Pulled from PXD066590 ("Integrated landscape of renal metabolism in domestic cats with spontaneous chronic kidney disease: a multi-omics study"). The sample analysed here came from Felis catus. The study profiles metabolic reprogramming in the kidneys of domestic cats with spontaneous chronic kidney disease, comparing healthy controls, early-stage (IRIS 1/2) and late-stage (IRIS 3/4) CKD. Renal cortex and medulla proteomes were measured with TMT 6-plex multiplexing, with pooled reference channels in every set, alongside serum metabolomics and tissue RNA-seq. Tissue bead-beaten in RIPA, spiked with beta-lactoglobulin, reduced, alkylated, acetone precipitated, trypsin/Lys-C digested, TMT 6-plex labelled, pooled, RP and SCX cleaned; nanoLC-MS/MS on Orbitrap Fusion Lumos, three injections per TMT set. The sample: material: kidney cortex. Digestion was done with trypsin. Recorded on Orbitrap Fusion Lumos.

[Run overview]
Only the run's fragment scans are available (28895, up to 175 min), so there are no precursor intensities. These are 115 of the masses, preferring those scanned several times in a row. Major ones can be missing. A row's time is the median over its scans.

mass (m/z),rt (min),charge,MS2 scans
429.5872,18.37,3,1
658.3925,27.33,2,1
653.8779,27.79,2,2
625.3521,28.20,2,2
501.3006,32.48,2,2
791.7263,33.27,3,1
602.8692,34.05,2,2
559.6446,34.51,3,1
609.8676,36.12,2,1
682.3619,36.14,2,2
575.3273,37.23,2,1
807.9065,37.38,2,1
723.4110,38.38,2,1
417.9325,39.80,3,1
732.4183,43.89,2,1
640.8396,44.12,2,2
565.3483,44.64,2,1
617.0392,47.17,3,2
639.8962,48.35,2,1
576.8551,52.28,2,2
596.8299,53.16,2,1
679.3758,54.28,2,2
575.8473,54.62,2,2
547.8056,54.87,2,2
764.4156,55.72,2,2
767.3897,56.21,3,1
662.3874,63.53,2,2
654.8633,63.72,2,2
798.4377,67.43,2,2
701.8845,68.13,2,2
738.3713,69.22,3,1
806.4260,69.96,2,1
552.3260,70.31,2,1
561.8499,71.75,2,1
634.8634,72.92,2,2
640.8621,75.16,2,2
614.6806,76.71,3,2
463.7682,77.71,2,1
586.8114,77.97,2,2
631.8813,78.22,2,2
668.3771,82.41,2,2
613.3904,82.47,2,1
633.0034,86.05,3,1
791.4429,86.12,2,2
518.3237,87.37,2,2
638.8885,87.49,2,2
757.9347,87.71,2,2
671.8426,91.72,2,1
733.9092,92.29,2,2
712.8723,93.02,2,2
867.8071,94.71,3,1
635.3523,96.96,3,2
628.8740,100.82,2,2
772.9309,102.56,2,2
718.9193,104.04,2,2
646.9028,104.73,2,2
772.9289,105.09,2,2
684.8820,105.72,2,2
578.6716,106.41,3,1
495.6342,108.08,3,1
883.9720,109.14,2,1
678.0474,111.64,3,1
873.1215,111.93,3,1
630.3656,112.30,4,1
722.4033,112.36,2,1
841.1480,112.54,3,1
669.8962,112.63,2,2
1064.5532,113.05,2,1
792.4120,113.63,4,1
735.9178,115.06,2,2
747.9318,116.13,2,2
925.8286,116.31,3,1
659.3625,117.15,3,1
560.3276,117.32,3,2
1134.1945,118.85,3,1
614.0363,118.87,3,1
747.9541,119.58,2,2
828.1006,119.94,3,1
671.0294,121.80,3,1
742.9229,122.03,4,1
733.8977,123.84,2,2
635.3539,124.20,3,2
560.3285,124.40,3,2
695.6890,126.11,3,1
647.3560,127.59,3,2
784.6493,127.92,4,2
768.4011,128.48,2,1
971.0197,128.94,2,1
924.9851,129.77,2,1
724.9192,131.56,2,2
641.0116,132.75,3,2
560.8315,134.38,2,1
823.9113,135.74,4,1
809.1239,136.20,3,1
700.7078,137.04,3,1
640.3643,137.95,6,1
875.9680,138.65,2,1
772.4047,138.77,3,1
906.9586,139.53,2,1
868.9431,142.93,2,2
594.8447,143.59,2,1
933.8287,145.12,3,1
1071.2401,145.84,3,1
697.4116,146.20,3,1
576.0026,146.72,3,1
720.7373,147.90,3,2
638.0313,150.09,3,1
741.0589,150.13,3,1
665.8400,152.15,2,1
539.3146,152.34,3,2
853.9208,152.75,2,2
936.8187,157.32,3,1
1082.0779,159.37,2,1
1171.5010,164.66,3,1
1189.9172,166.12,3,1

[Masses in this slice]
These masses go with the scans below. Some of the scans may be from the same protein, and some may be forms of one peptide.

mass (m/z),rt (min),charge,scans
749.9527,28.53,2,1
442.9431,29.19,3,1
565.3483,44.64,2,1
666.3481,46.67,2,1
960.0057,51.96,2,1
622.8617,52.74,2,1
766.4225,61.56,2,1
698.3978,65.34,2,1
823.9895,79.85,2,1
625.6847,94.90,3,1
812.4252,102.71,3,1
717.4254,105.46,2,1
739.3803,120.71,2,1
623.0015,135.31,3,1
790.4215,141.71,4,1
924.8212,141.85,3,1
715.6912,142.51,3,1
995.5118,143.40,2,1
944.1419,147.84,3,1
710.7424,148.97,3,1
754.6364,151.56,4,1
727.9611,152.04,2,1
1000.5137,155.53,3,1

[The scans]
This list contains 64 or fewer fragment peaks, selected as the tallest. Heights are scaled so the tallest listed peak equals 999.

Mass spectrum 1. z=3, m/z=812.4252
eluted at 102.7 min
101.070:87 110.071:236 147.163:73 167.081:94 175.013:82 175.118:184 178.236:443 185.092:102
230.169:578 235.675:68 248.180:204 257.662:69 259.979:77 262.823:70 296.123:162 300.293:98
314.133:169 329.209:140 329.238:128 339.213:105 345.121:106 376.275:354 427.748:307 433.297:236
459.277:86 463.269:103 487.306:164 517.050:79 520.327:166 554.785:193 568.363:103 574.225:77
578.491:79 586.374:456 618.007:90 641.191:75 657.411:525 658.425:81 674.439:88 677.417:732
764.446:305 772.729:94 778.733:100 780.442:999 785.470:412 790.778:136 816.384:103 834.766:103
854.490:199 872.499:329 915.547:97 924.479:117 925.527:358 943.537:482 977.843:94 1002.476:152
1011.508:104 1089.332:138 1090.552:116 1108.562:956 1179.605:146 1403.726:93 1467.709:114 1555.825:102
Interpretation: (tmt)-VASVAQSAPSEAPSC(cam)SPFGK(tmt), confident
Protein: 55 kDa erythrocyte membrane protein (MPP1, A0ABI7VTB0)
Assignments:
  376.28 y1
  433.30 y2
  677.42 y4
  339.21 y4++
  764.45 y5
  924.48 y6
  1011.51 y7
  1108.56 y8
  554.79 y8++
  1179.61 y9
  329.24 b1
  487.31 b3
  586.37 b4
  657.41 b5
  785.47 b6
  872.50 b7
  943.54 b8
  1090.55 y8-H2O
  568.36 b4-H2O
  854.49 b7-H2O
  925.53 b8-H2O
  915.55 a8
  167.08 internal PS-H2O
  185.09 internal PS
  296.12 internal PSE-H2O
  314.13 internal PSE
  345.12 internal PSC(cam)
  101.07 immonium Q
  230.17 cleaved tag
  658.43 b5 13C

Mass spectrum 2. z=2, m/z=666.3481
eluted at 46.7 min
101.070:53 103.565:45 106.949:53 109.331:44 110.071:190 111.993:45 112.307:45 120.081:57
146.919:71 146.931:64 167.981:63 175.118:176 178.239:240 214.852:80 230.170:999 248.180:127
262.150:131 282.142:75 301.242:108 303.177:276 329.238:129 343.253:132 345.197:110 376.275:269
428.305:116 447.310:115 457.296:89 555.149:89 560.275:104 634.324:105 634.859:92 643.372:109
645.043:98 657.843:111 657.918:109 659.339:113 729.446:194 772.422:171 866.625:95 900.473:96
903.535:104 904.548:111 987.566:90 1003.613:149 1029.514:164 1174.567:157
Interpretation: (tmt)-LNWEQEQR, confident
Protein: Golgin subfamily A conserved domain-containing protein (A0ABI8ADE8)
Assignments:
  175.12 y1
  303.18 y2
  560.28 y4
  343.25 b1
  457.30 b2
  643.37 b3
  772.42 b4
  900.47 b5
  1029.51 b6
  101.07 immonium Q
  230.17 cleaved tag

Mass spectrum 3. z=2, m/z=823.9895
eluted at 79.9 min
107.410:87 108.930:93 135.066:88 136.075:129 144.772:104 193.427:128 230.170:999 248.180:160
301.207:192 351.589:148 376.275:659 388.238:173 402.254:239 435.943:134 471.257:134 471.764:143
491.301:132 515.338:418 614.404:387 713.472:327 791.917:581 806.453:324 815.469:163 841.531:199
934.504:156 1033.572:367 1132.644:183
Interpretation: (tmt)-ATLVVQSEVDK(tmt), confident
Protein: ELMO domain-containing protein (ELMOD2, A0ABI7VSK0)
Assignments:
  376.28 y1
  491.30 y2
  934.50 y6
  1033.57 y7
  1132.64 y8
  301.21 b1
  402.25 b2
  515.34 b3
  614.40 b4
  713.47 b5
  841.53 b6
  815.47 precursor-NH3++
  230.17 cleaved tag

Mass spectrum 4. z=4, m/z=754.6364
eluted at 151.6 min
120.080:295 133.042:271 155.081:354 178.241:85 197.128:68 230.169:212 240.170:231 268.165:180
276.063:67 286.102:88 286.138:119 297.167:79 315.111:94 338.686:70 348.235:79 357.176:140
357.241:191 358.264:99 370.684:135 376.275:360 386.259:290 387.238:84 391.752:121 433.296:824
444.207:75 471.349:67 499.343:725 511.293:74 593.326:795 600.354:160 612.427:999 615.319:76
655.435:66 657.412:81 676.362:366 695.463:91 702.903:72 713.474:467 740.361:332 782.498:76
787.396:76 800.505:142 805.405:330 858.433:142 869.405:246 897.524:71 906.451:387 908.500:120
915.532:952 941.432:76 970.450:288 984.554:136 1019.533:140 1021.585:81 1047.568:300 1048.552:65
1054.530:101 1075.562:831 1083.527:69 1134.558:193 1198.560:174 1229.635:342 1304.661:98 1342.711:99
Interpretation: (tmt)-GVILTSDC(cam)PGIFSAGLDLTEM(ox)C(cam)GK(tmt), confident
Protein: Enoyl-CoA delta isomerase 1 (ECI1, A0ABI7WFY7)
Assignments:
  376.28 y1
  433.30 y2
  593.33 y3
  297.17 y3++
  740.36 y4
  370.68 y4++
  869.41 y5
  970.45 y6
  1083.53 y7
  1198.56 y8
  386.26 b2
  499.34 b3
  612.43 b4
  713.47 b5
  800.51 b6
  915.53 b7
  1075.56 b8
  1229.64 b10
  1342.71 b11
  676.36 y4-CH4SO
  338.69 y4-CH4SO++
  805.41 y5-CH4SO
  906.45 y6-CH4SO
  1019.53 y7-CH4SO
  1134.56 y8-CH4SO
  1304.66 y10-CH4SO
  695.46 b5-H2O
  782.50 b6-H2O
  897.52 b7-H2O
  358.26 a2
  471.35 a3
  1047.57 a8
  155.08 internal PG
  268.17 internal PGI
  276.06 internal DC(cam)
  286.14 internal GLD
  315.11 internal C(cam)PG
  357.18 internal AGLD
  120.08 immonium F
  133.04 immonium C(cam)
  230.17 cleaved tag

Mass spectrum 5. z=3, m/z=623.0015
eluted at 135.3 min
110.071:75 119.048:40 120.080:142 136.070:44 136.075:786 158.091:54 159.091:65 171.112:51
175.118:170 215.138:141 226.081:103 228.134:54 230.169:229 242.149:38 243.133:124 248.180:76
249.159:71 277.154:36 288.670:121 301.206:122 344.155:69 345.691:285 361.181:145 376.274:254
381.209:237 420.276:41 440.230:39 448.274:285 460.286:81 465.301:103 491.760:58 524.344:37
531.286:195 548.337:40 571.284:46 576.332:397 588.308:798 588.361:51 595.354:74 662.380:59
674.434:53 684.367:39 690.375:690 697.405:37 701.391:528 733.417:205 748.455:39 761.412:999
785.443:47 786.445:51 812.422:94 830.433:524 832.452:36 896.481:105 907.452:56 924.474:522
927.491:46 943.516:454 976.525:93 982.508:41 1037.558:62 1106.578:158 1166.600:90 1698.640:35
Interpretation: (tmt)-AFQNAYLELGGLGER, confident
Protein: Sodium/potassium-transporting ATPase subunit alpha (ATP1A1, A0ABI8A2Q4)
Assignments:
  175.12 y1
  361.18 y3
  531.29 y5
  588.31 y6
  701.39 y7
  830.43 y8
  943.52 y9
  1106.58 y10
  301.21 b1
  448.27 b2
  576.33 b3
  690.38 b4
  761.41 b5
  924.47 b6
  1037.56 b7
  1166.60 b8
  158.09 y1-NH3
  344.16 y3-NH3
  571.28 y6-NH3
  684.37 y7-NH3
  812.42 y8-H2O
  907.45 b6-NH3
  420.28 a2
  548.34 a3
  662.38 a4
  733.42 a5
  896.48 a6
  171.11 internal LG
  215.14 internal LE-CO
  228.13 internal LGG
  243.13 internal LE
  249.16 internal YL-CO
  277.15 internal YL
  120.08 immonium F
  136.08 immonium Y
  230.17 cleaved tag

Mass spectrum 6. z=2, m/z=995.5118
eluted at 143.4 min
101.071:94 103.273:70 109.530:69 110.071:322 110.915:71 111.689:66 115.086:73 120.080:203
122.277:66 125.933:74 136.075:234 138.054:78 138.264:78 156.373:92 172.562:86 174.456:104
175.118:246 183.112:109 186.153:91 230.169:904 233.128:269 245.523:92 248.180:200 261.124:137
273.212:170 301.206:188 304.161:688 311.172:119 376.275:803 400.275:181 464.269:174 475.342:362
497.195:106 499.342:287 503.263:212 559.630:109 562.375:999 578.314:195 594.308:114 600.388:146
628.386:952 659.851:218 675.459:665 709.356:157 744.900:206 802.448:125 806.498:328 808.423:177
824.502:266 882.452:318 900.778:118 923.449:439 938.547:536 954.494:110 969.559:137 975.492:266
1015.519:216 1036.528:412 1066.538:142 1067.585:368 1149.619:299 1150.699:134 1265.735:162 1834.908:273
Interpretation: (tmt)-AYNMVDIIHSVVDER, fairly confident
Protein: Propionyl-CoA carboxylase beta chain, mitochondrial (PCCB, A0ABI7ZI80)
Assignments:
  175.12 y1
  304.16 y2
  954.49 y8
  1067.59 y9
  301.21 b1
  464.27 b2
  578.31 b3
  709.36 b4
  808.42 b5
  923.45 b6
  1036.53 b7
  1149.62 b8
  273.21 a1
  110.07 immonium H
  136.08 immonium Y
  230.17 cleaved tag

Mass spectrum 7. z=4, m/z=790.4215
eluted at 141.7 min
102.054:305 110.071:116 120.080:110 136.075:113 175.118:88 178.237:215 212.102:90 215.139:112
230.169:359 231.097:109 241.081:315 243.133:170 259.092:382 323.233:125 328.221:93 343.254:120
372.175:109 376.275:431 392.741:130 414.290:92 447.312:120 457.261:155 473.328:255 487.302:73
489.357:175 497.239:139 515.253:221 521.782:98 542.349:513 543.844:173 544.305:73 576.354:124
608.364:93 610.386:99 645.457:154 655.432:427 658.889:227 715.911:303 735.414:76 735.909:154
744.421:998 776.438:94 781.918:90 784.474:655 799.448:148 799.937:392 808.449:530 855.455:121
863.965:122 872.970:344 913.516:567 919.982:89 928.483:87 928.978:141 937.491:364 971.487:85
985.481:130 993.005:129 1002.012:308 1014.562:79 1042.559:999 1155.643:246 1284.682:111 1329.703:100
Interpretation: (tmt)-IAQLEEELEEEQGNTELVNDRLK(tmt) isolated at M+1, confident
Protein: Myosin-9 (MYH9, A0ABI7YXZ1)
Assignments:
  376.28 y1
  489.36 y2
  645.46 y3
  323.23 y3++
  487.30 y6++
  543.84 y7++
  608.36 y8++
  658.89 y9++
  715.91 y10++
  744.42 y11++
  808.45 y12++
  872.97 y13++
  937.49 y14++
  1002.01 y15++
  343.25 b1
  414.29 b2
  542.35 b3
  655.43 b4
  784.47 b5
  913.52 b6
  1042.56 b7
  1155.64 b8
  1284.68 b9
  735.41 y11-H2O++
  735.91 y11-NH3++
  799.45 y12-H2O++
  799.94 y12-NH3++
  863.97 y13-H2O++
  928.48 y14-H2O++
  928.98 y14-NH3++
  993.01 y15-H2O++
  1014.56 a7
  215.14 internal LE-CO
  231.10 internal TE
  241.08 internal EE-H2O
  243.13 internal LE
  259.09 internal EE
  372.18 internal LEE
  102.05 immonium E
  230.17 cleaved tag

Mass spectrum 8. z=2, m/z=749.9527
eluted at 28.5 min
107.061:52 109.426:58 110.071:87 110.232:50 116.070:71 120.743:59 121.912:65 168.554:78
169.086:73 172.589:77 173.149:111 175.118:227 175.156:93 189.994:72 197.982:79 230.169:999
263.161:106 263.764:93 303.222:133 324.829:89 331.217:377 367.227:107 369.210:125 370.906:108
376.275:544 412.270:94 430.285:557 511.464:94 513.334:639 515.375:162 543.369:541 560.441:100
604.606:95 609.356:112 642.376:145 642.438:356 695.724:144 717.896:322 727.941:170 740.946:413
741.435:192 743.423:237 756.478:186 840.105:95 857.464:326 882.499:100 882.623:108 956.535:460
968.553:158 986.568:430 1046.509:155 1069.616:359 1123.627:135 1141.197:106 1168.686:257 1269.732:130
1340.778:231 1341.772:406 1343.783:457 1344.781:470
Interpretation: (tmt)-TVIVNTEHK(tmt), confident
Protein: Myosin light chain kinase, smooth muscle (MYLK, A0ABI7XTJ0)
Assignments:
  376.28 y1
  513.33 y2
  642.38 y3
  743.42 y4
  857.46 y5
  956.54 y6
  1069.62 y7
  1168.69 y8
  331.22 b1
  430.29 b2
  543.37 b3
  642.44 b4
  756.48 b5
  986.57 b7
  1123.63 b8
  412.27 b2-H2O
  968.55 b7-H2O
  303.22 a1
  515.38 a3
  740.95 precursor-H2O++
  741.44 precursor-NH3++
  110.07 immonium H
  230.17 cleaved tag

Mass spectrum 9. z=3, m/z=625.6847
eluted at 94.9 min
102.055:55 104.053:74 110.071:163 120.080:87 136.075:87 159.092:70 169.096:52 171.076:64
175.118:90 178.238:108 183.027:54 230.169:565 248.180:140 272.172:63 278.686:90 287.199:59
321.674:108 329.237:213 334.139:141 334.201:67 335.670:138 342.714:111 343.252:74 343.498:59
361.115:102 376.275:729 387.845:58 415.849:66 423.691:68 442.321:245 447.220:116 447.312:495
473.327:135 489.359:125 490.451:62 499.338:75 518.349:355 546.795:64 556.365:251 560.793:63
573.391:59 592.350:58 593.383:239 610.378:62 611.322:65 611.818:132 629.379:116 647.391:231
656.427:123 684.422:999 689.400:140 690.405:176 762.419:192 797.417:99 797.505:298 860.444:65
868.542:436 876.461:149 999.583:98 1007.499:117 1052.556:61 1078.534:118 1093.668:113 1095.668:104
Interpretation: (tmt)-VINQIAMNDEAAK(tmt), confident
Protein: Sodium-dependent phosphate transport protein 2B (SLC34A2, A0ABI7XXQ9)
Assignments:
  376.28 y1
  447.31 y2
  518.35 y3
  647.39 y4
  762.42 y5
  876.46 y6
  1007.50 y7
  1078.53 y8
  329.24 b1
  442.32 b2
  556.37 b3
  684.42 b4
  797.51 b5
  868.54 b6
  999.58 b7
  629.38 y4-H2O
  656.43 a4
  361.12 internal MND
  102.06 immonium E
  104.05 immonium M
  230.17 cleaved tag

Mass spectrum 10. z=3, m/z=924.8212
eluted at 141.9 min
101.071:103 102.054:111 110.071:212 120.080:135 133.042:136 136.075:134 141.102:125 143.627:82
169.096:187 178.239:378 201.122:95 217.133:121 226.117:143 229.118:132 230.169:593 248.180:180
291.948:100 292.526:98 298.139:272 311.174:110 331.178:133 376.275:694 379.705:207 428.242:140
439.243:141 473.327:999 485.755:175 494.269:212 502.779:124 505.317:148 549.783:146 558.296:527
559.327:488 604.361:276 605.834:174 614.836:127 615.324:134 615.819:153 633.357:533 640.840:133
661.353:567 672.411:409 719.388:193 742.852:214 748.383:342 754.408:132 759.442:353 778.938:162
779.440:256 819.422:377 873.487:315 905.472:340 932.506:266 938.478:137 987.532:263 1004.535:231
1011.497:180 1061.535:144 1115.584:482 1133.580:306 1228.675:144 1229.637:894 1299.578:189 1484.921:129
Interpretation: (tmt)-TLDLSNNQLSEVPAELADC(cam)PK(tmt), confident
Protein: B3/B4 tRNA-binding domain-containing protein (LRRC47, A0ABI8AMI9)
Assignments:
  376.28 y1
  473.33 y2
  633.36 y3
  748.38 y4
  819.42 y5
  932.51 y6
  1229.64 y9
  615.32 y9++
  559.33 b3
  672.41 b4
  759.44 b5
  873.49 b6
  987.53 b7
  1115.58 b8
  1228.68 b9
  141.10 internal PA-CO
  169.10 internal PA
  201.12 internal LS
  229.12 internal LD
  298.14 internal PAE
  101.07 immonium Q
  102.05 immonium E
  133.04 immonium C(cam)
  230.17 cleaved tag
  615.82 y9++ 13C

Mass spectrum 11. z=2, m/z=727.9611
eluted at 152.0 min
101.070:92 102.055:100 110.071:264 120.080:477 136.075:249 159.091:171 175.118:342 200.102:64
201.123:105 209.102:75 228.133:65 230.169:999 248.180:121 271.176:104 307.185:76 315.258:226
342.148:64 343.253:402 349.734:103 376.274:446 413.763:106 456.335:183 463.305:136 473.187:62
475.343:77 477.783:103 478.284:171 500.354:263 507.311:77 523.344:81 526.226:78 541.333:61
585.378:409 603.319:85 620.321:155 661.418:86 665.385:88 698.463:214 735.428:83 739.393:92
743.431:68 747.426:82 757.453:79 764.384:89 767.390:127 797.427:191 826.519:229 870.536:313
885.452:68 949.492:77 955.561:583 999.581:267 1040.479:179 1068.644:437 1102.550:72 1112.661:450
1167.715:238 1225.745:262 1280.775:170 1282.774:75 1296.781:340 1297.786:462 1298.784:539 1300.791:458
Interpretation: (tmt)-LLELQELVLR, confident
Protein: Golgin subfamily A conserved domain-containing protein (A0ABI8ADE8)
Assignments:
  175.12 y1
  500.35 y4
  757.45 y6
  870.54 y7
  999.58 y8
  1112.66 y9
  343.25 b1
  456.34 b2
  585.38 b3
  698.46 b4
  826.52 b5
  955.56 b6
  1068.64 b7
  1167.72 b8
  271.18 y2-NH3
  315.26 a1
  101.07 immonium Q
  102.06 immonium E
  230.17 cleaved tag

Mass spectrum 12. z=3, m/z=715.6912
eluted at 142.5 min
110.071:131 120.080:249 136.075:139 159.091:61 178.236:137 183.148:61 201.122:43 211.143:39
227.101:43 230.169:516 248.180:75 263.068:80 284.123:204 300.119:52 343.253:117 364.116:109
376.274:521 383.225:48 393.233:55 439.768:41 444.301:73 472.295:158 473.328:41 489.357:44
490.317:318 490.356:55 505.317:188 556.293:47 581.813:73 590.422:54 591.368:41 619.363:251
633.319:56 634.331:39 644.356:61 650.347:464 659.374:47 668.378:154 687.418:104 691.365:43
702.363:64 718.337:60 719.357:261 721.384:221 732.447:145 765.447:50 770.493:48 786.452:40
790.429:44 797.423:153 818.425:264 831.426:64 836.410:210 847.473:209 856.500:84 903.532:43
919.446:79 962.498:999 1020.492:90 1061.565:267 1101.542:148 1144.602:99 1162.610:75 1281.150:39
Interpretation: (tmt)-IEFLDDVTM(ox)DAC(cam)NK(tmt), confident
Protein: D-lactate dehydrogenase (cytochrome) (LDHD, A0ABI7W2A6)
Assignments:
  376.27 y1
  490.32 y2
  650.35 y3
  721.38 y4
  836.41 y5
  343.25 b1
  472.30 b2
  619.36 b3
  732.45 b4
  847.47 b5
  962.50 b6
  1061.57 b7
  1162.61 b8
  633.32 y3-NH3
  919.45 y6-CH4SO
  1020.49 y7-CH4SO
  1144.60 b8-H2O
  444.30 a2
  591.37 a3
  201.12 internal VT
  263.07 internal M(ox)D
  364.12 internal TM(ox)D
  120.08 immonium F
  230.17 cleaved tag
  634.33 y3-NH3 13C

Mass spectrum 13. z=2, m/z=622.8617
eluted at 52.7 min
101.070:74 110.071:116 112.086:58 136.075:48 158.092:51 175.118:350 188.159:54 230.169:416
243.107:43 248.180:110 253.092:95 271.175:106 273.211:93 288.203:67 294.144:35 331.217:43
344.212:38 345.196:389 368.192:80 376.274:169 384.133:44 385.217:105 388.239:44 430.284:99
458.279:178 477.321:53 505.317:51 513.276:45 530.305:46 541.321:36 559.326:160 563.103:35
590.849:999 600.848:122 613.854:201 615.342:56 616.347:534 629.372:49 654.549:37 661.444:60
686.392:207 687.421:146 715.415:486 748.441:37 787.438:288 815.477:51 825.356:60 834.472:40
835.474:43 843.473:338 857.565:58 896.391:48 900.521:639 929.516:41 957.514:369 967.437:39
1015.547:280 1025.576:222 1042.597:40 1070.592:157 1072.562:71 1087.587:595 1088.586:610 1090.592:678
Interpretation: (tmt)-DLTGVQNLR, confident
Protein: Spectrin alpha, non-erythrocytic 1 (SPTAN1, A0ABI8AFX9)
Assignments:
  175.12 y1
  288.20 y2
  530.31 y4
  629.37 y5
  686.39 y6
  787.44 y7
  900.52 y8
  345.20 b1
  458.28 b2
  559.33 b3
  616.35 b4
  715.42 b5
  843.47 b6
  957.51 b7
  1070.59 b8
  158.09 y1-NH3
  271.18 y2-NH3
  385.22 y3-NH3
  513.28 y4-NH3
  541.32 b3-H2O
  430.28 a2
  687.42 a5
  815.48 a6
  929.52 a7
  1042.60 a8
  613.85 precursor-H2O++
  243.11 internal QN
  101.07 immonium Q
  112.09 immonium R-NH3
  230.17 cleaved tag

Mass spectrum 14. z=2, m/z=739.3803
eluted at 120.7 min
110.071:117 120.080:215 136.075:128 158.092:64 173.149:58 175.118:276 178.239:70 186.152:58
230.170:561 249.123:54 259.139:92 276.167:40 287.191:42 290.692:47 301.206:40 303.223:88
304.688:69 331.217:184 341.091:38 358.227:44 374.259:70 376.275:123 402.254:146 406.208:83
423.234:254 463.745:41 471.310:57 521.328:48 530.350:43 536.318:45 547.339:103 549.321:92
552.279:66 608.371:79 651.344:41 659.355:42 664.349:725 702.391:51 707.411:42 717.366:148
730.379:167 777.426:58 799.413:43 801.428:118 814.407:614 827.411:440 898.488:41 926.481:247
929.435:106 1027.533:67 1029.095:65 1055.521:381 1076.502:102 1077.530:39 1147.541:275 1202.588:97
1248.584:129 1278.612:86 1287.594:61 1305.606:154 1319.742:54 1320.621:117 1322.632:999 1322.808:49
Interpretation: (tmt)-TAFDYVEFTR, confident
Protein: Spectrin alpha, non-erythrocytic 1 (SPTAN1, A0ABI8AFX9)
Assignments:
  175.12 y1
  276.17 y2
  423.23 y3
  552.28 y4
  651.34 y5
  814.41 y6
  929.44 y7
  1076.50 y8
  1147.54 y9
  331.22 b1
  402.25 b2
  549.32 b3
  664.35 b4
  827.41 b5
  926.48 b6
  1055.52 b7
  1202.59 b8
  158.09 y1-NH3
  259.14 y2-NH3
  406.21 y3-NH3
  303.22 a1
  374.26 a2
  521.33 a3
  799.41 a5
  898.49 a6
  1027.53 a7
  730.38 precursor-H2O++
  249.12 internal FT
  120.08 immonium F
  136.08 immonium Y
  230.17 cleaved tag

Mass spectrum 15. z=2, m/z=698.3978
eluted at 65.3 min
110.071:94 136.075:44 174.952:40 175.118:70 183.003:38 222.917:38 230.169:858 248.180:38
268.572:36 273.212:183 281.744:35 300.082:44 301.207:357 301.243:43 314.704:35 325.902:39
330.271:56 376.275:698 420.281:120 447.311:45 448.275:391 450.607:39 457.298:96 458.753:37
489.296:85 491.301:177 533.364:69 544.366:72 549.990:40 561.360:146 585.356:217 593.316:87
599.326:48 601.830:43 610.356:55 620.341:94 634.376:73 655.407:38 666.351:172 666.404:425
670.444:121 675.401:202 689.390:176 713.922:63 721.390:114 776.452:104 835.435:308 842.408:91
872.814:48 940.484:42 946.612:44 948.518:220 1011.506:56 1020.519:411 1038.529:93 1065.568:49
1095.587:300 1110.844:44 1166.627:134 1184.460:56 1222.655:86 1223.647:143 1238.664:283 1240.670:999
Interpretation: (tmt)-AFLNTEDK(tmt), confident
Protein: Spectrin alpha, non-erythrocytic 1 (SPTAN1, A0ABI8AFX9)
Assignments:
  376.28 y1
  491.30 y2
  620.34 y3
  721.39 y4
  835.44 y5
  948.52 y6
  1095.59 y7
  301.21 b1
  448.28 b2
  561.36 b3
  675.40 b4
  776.45 b5
  1020.52 b7
  273.21 a1
  420.28 a2
  533.36 a3
  689.39 precursor-H2O++
  230.17 cleaved tag

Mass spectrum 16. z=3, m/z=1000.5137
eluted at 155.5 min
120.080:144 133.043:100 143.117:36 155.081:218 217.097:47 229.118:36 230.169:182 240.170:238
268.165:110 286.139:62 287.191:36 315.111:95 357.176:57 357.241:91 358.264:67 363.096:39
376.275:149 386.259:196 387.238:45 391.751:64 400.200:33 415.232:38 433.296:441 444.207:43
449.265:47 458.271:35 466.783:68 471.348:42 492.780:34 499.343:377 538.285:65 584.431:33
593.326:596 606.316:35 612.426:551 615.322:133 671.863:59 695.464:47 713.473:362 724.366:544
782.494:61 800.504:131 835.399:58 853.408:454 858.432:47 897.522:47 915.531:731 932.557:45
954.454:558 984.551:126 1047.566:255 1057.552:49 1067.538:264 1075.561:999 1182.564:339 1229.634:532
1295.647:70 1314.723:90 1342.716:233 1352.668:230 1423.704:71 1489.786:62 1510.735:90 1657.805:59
Against scan 4, the neutral mass is about 16.00 Da lighter. Shared peaks include scan 4's b6, b7, b8, b10, b11, y1, y2 and y3. Shifted by that mass: scan 4's y4 to 724.37, y5 to 853.41, y6 to 954.45, y7 to 1067.54, y8 to 1182.56.
Interpretation: (tmt)-GVILTSDC(cam)PGIFSAGLDLTEMC(cam)GK(tmt), confident
Protein: Enoyl-CoA delta isomerase 1 (ECI1, A0ABI7WFY7)
Assignments:
  376.28 y1
  433.30 y2
  593.33 y3
  724.37 y4
  853.41 y5
  954.45 y6
  1067.54 y7
  1182.56 y8
  1295.65 y9
  1352.67 y10
  1423.70 y11
  1510.74 y12
  1657.81 y13
  287.19 b1
  386.26 b2
  499.34 b3
  612.43 b4
  713.47 b5
  800.50 b6
  915.53 b7
  1075.56 b8
  1229.63 b10
  1342.72 b11
  1489.79 b12
  835.40 y5-H2O
  695.46 b5-H2O
  782.49 b6-H2O
  897.52 b7-H2O
  1057.55 b8-H2O
  358.26 a2
  471.35 a3
  584.43 a4
  1047.57 a8
  1314.72 a11
  155.08 internal PG
  229.12 internal LD
  268.17 internal PGI
  286.14 internal GLD
  315.11 internal C(cam)PG
  357.18 internal AGLD
  363.10 internal SDC(cam)
  415.23 internal PGIF
  120.08 immonium F
  133.04 immonium C(cam)
  230.17 cleaved tag

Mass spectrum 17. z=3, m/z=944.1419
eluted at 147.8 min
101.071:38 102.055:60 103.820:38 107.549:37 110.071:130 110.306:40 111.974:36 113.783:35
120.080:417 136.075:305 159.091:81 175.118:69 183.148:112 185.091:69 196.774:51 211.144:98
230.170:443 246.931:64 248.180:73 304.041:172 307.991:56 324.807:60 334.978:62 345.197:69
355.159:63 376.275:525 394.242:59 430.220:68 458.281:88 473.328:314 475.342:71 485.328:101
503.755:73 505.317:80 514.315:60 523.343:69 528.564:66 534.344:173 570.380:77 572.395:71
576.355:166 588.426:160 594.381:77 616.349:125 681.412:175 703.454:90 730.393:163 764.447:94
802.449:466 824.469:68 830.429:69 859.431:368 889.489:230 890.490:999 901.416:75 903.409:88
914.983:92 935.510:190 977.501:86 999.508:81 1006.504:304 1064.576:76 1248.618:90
Interpretation: (tmt)-DISANEFLEFGSYQGNM(ox)FGTK(tmt) isolated at M+1, fairly confident
Protein: 55 kDa erythrocyte membrane protein (MPP1, A0ABI7VTB0)
Assignments:
  376.28 y1
  534.34 y3
  681.41 y4
  999.51 y7
  345.20 b1
  458.28 b2
  616.35 b4
  730.39 b5
  859.43 b6
  1006.50 b7
  1248.62 b9
  764.45 y5-CH4SO
  935.51 y7-CH4SO
  101.07 immonium Q
  102.06 immonium E
  120.08 immonium F
  136.08 immonium Y
  230.17 cleaved tag

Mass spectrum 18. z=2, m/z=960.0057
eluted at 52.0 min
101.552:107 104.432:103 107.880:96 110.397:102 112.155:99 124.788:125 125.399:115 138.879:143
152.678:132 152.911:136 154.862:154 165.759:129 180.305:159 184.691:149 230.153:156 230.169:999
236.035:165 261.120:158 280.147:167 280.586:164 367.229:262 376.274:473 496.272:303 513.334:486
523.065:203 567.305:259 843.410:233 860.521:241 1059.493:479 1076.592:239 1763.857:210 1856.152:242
Interpretation: (tmt)-HEAFETDFTVHK(tmt), confident
Protein: Spectrin alpha, non-erythrocytic 1 (SPTAN1, A0ABI8AFX9)
Assignments:
  376.27 y1
  513.33 y2
  860.52 y5
  1076.59 y7
  367.23 b1
  496.27 b2
  567.31 b3
  843.41 b5
  1059.49 b7
  230.17 cleaved tag

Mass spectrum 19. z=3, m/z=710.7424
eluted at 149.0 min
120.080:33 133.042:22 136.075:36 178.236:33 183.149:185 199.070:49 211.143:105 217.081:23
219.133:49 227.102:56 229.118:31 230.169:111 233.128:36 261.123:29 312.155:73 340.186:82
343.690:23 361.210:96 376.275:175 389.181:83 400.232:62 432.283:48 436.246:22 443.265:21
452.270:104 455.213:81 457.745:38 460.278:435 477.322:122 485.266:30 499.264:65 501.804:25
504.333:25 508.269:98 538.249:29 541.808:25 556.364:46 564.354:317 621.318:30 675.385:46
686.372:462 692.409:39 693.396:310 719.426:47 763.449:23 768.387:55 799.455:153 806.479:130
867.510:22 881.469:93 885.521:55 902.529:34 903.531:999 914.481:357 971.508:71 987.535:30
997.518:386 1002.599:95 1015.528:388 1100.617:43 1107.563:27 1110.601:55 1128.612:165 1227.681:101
Interpretation: (tmt)-MVPELDTIVPLESTK(tmt), confident
Protein: Propionyl-CoA carboxylase beta chain, mitochondrial (PCCB, A0ABI7ZI80)
Assignments:
  376.28 y1
  477.32 y2
  564.35 y3
  693.40 y4
  806.48 y5
  903.53 y6
  452.27 y6++
  1002.60 y7
  501.80 y7++
  361.21 b1
  460.28 b2
  686.37 b4
  799.46 b5
  914.48 b6
  1015.53 b7
  1128.61 b8
  1227.68 b9
  675.39 y4-H2O
  443.27 y6-H2O++
  997.52 b7-H2O
  1110.60 b8-H2O
  432.28 a2
  987.54 a7
  1100.62 a8
  183.15 internal PL-CO
  199.07 internal DT-H2O
  211.14 internal PL
  217.08 internal DT
  227.10 internal PE
  229.12 internal LD
  340.19 internal PEL
  455.21 internal PELD
  230.17 cleaved tag

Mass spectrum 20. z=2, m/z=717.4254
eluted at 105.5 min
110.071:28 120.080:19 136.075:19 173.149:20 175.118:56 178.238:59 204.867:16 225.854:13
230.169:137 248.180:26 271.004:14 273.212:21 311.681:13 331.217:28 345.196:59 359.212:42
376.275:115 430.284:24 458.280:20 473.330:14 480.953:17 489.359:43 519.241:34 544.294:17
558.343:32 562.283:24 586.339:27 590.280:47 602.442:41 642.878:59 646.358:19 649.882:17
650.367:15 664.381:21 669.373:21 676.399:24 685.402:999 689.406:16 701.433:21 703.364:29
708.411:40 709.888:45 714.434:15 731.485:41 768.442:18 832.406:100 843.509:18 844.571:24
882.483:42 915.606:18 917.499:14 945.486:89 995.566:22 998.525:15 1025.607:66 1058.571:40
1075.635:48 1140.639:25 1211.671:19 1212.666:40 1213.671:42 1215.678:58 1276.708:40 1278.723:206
Interpretation: (tmt)-EC(cam)ALEIIK(tmt), confident
Protein: 11-beta-hydroxysteroid dehydrogenase 1 (HSD11B1, A0ABI7W8E6)
Assignments:
  376.28 y1
  489.36 y2
  602.44 y3
  731.49 y4
  844.57 y5
  915.61 y6
  1075.64 y7
  359.21 b1
  519.24 b2
  590.28 b3
  703.36 b4
  832.41 b5
  945.49 b6
  1058.57 b7
  331.22 a1
  562.28 a3
  917.50 a6
  230.17 cleaved tag

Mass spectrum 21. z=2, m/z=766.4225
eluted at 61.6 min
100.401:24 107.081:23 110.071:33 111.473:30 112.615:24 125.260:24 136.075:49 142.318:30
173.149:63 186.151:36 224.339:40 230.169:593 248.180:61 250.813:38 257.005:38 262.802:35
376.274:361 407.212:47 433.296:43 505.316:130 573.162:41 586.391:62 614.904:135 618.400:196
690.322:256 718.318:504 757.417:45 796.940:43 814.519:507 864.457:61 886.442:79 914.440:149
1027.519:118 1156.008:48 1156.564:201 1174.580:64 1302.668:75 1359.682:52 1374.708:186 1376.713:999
Interpretation: (tmt)-M(ox)FM(ox)SRLEK(tmt), leaning
Protein: ATP-dependent DNA helicase (RECQL, A0ABI7YQG4), if the peptide is right
Assignments:
  376.27 y1
  505.32 y2
  618.40 y3
  914.44 b5
  1027.52 b6
  1156.56 b7
  886.44 a5
  757.42 precursor-H2O++
  230.17 cleaved tag

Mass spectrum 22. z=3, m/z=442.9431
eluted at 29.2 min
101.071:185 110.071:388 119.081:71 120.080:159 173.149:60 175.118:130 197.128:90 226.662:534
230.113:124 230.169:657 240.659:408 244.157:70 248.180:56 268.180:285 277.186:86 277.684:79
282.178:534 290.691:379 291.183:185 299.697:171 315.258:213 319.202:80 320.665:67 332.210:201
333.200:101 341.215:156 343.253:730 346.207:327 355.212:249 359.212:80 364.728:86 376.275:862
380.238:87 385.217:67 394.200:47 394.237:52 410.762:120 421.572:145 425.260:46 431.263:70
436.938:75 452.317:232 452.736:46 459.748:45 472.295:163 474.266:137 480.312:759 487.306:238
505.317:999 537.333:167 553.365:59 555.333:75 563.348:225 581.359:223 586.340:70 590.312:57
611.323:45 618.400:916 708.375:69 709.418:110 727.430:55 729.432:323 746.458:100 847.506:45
Interpretation: (tmt)-LHTQLEK(tmt), confident
Protein: Transmembrane protein 70 (TMEM70, A0ABI7WBE5)
Assignments:
  376.28 y1
  505.32 y2
  618.40 y3
  746.46 y4
  847.51 y5
  343.25 b1
  480.31 b2
  240.66 b2++
  581.36 b3
  291.18 b3++
  709.42 b4
  355.21 b4++
  487.31 y2-H2O
  244.16 y2-H2O++
  729.43 y4-NH3
  364.73 y4-H2O++
  563.35 b3-H2O
  282.18 b3-H2O++
  346.21 b4-H2O++
  315.26 a1
  452.32 a2
  553.37 a3
  436.94 precursor-H2O+++
  230.11 internal TQ
  101.07 immonium Q
  110.07 immonium H
  230.17 cleaved tag

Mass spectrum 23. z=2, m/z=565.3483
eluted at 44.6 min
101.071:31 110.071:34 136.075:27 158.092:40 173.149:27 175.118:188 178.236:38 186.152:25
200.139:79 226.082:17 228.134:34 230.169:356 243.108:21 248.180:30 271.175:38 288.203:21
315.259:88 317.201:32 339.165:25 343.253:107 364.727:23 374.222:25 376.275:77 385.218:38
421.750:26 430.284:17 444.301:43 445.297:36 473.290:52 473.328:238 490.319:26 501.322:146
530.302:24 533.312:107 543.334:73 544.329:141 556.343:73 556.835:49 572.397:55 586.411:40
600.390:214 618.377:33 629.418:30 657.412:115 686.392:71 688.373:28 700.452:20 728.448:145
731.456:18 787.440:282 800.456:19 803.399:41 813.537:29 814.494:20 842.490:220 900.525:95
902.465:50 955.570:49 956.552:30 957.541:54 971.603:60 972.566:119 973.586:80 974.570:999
Relative to scan 13, this peptide measures about 115.03 Da lighter. Shared peaks include scan 13's y1, y2, y4, y6 and y7. Shifted by that mass: scan 13's b2 to 343.25 (b1 here), b3 to 444.30 (b2 here), b4 to 501.32 (b3 here), b5 to 600.39 (b4 here), b6 to 728.45 (b5 here).
Interpretation: (tmt)-LTGVQNLR, confident
Protein: Spectrin alpha, non-erythrocytic 1 (SPTAN1, A0ABI8AFX9)
Assignments:
  175.12 y1
  288.20 y2
  530.30 y4
  686.39 y6
  787.44 y7
  343.25 b1
  444.30 b2
  501.32 b3
  600.39 b4
  728.45 b5
  842.49 b6
  955.57 b7
  158.09 y1-NH3
  271.18 y2-NH3
  385.22 y3-NH3
  315.26 a1
  473.33 a3
  572.40 a4
  700.45 a5
  814.49 a6
  556.34 precursor-H2O++
  556.84 precursor-NH3++
  101.07 immonium Q
  230.17 cleaved tag

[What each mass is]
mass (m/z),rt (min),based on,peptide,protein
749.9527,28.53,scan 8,(tmt)-TVIVNTEHK(tmt),MYLK
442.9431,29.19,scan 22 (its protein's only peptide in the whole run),(tmt)-LHTQLEK(tmt),TMEM70 (rests on one peptide)
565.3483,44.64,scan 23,(tmt)-LTGVQNLR,SPTAN1
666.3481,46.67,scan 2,(tmt)-LNWEQEQR,Golgin subfamily A conserved domain-containing protein (A0ABI8ADE8)
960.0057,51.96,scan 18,(tmt)-HEAFETDFTVHK(tmt),SPTAN1
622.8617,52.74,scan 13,(tmt)-DLTGVQNLR,SPTAN1
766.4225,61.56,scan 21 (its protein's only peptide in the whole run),(tmt)-M(ox)FM(ox)SRLEK(tmt) (uncertain),"RECQL, if the peptide is right (rests on one peptide)"
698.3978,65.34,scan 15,(tmt)-AFLNTEDK(tmt),SPTAN1
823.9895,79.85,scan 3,(tmt)-ATLVVQSEVDK(tmt),ELMOD2
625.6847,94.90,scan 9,(tmt)-VINQIAMNDEAAK(tmt),SLC34A2
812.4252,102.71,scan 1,(tmt)-VASVAQSAPSEAPSC(cam)SPFGK(tmt),MPP1
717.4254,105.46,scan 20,(tmt)-EC(cam)ALEIIK(tmt),HSD11B1
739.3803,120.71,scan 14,(tmt)-TAFDYVEFTR,SPTAN1
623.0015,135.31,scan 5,(tmt)-AFQNAYLELGGLGER,ATP1A1
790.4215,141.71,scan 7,(tmt)-IAQLEEELEEEQGNTELVNDRLK(tmt) isolated at M+1,MYH9
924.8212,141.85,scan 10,(tmt)-TLDLSNNQLSEVPAELADC(cam)PK(tmt),LRRC47
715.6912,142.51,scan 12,(tmt)-IEFLDDVTM(ox)DAC(cam)NK(tmt),LDHD
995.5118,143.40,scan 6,(tmt)-AYNMVDIIHSVVDER,PCCB
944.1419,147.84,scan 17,(tmt)-DISANEFLEFGSYQGNM(ox)FGTK(tmt) isolated at M+1,MPP1
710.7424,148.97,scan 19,(tmt)-MVPELDTIVPLESTK(tmt),PCCB
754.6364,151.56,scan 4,(tmt)-GVILTSDC(cam)PGIFSAGLDLTEM(ox)C(cam)GK(tmt),ECI1
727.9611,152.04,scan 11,(tmt)-LLELQELVLR,Golgin subfamily A conserved domain-containing protein (A0ABI8ADE8)
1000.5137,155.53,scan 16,(tmt)-GVILTSDC(cam)PGIFSAGLDLTEMC(cam)GK(tmt),ECI1

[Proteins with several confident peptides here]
- Scans 1 and 17: 2 peptides of 55 kDa erythrocyte membrane protein (MPP1, A0ABI7VTB0). These scans cover residues 228-247 and 342-362 of its 466 residues.
- Scans 2 and 11: 2 peptides of Golgin subfamily A conserved domain-containing protein (A0ABI8ADE8). These scans cover residues 519-526 and 891-900 of its 1014 residues.
- Scans 6 and 19: 2 peptides of Propionyl-CoA carboxylase beta chain, mitochondrial (PCCB, A0ABI7ZI80). These scans cover residues 298-327 of its 539 residues.
- Scans 13, 14, 15, 18 and 23: 5 peptides of Spectrin alpha, non-erythrocytic 1 (SPTAN1, A0ABI8AFX9). These scans cover residues 1466-1473, 1795-1803, 1912-1923 and 2458-2467 of its 2472 residues.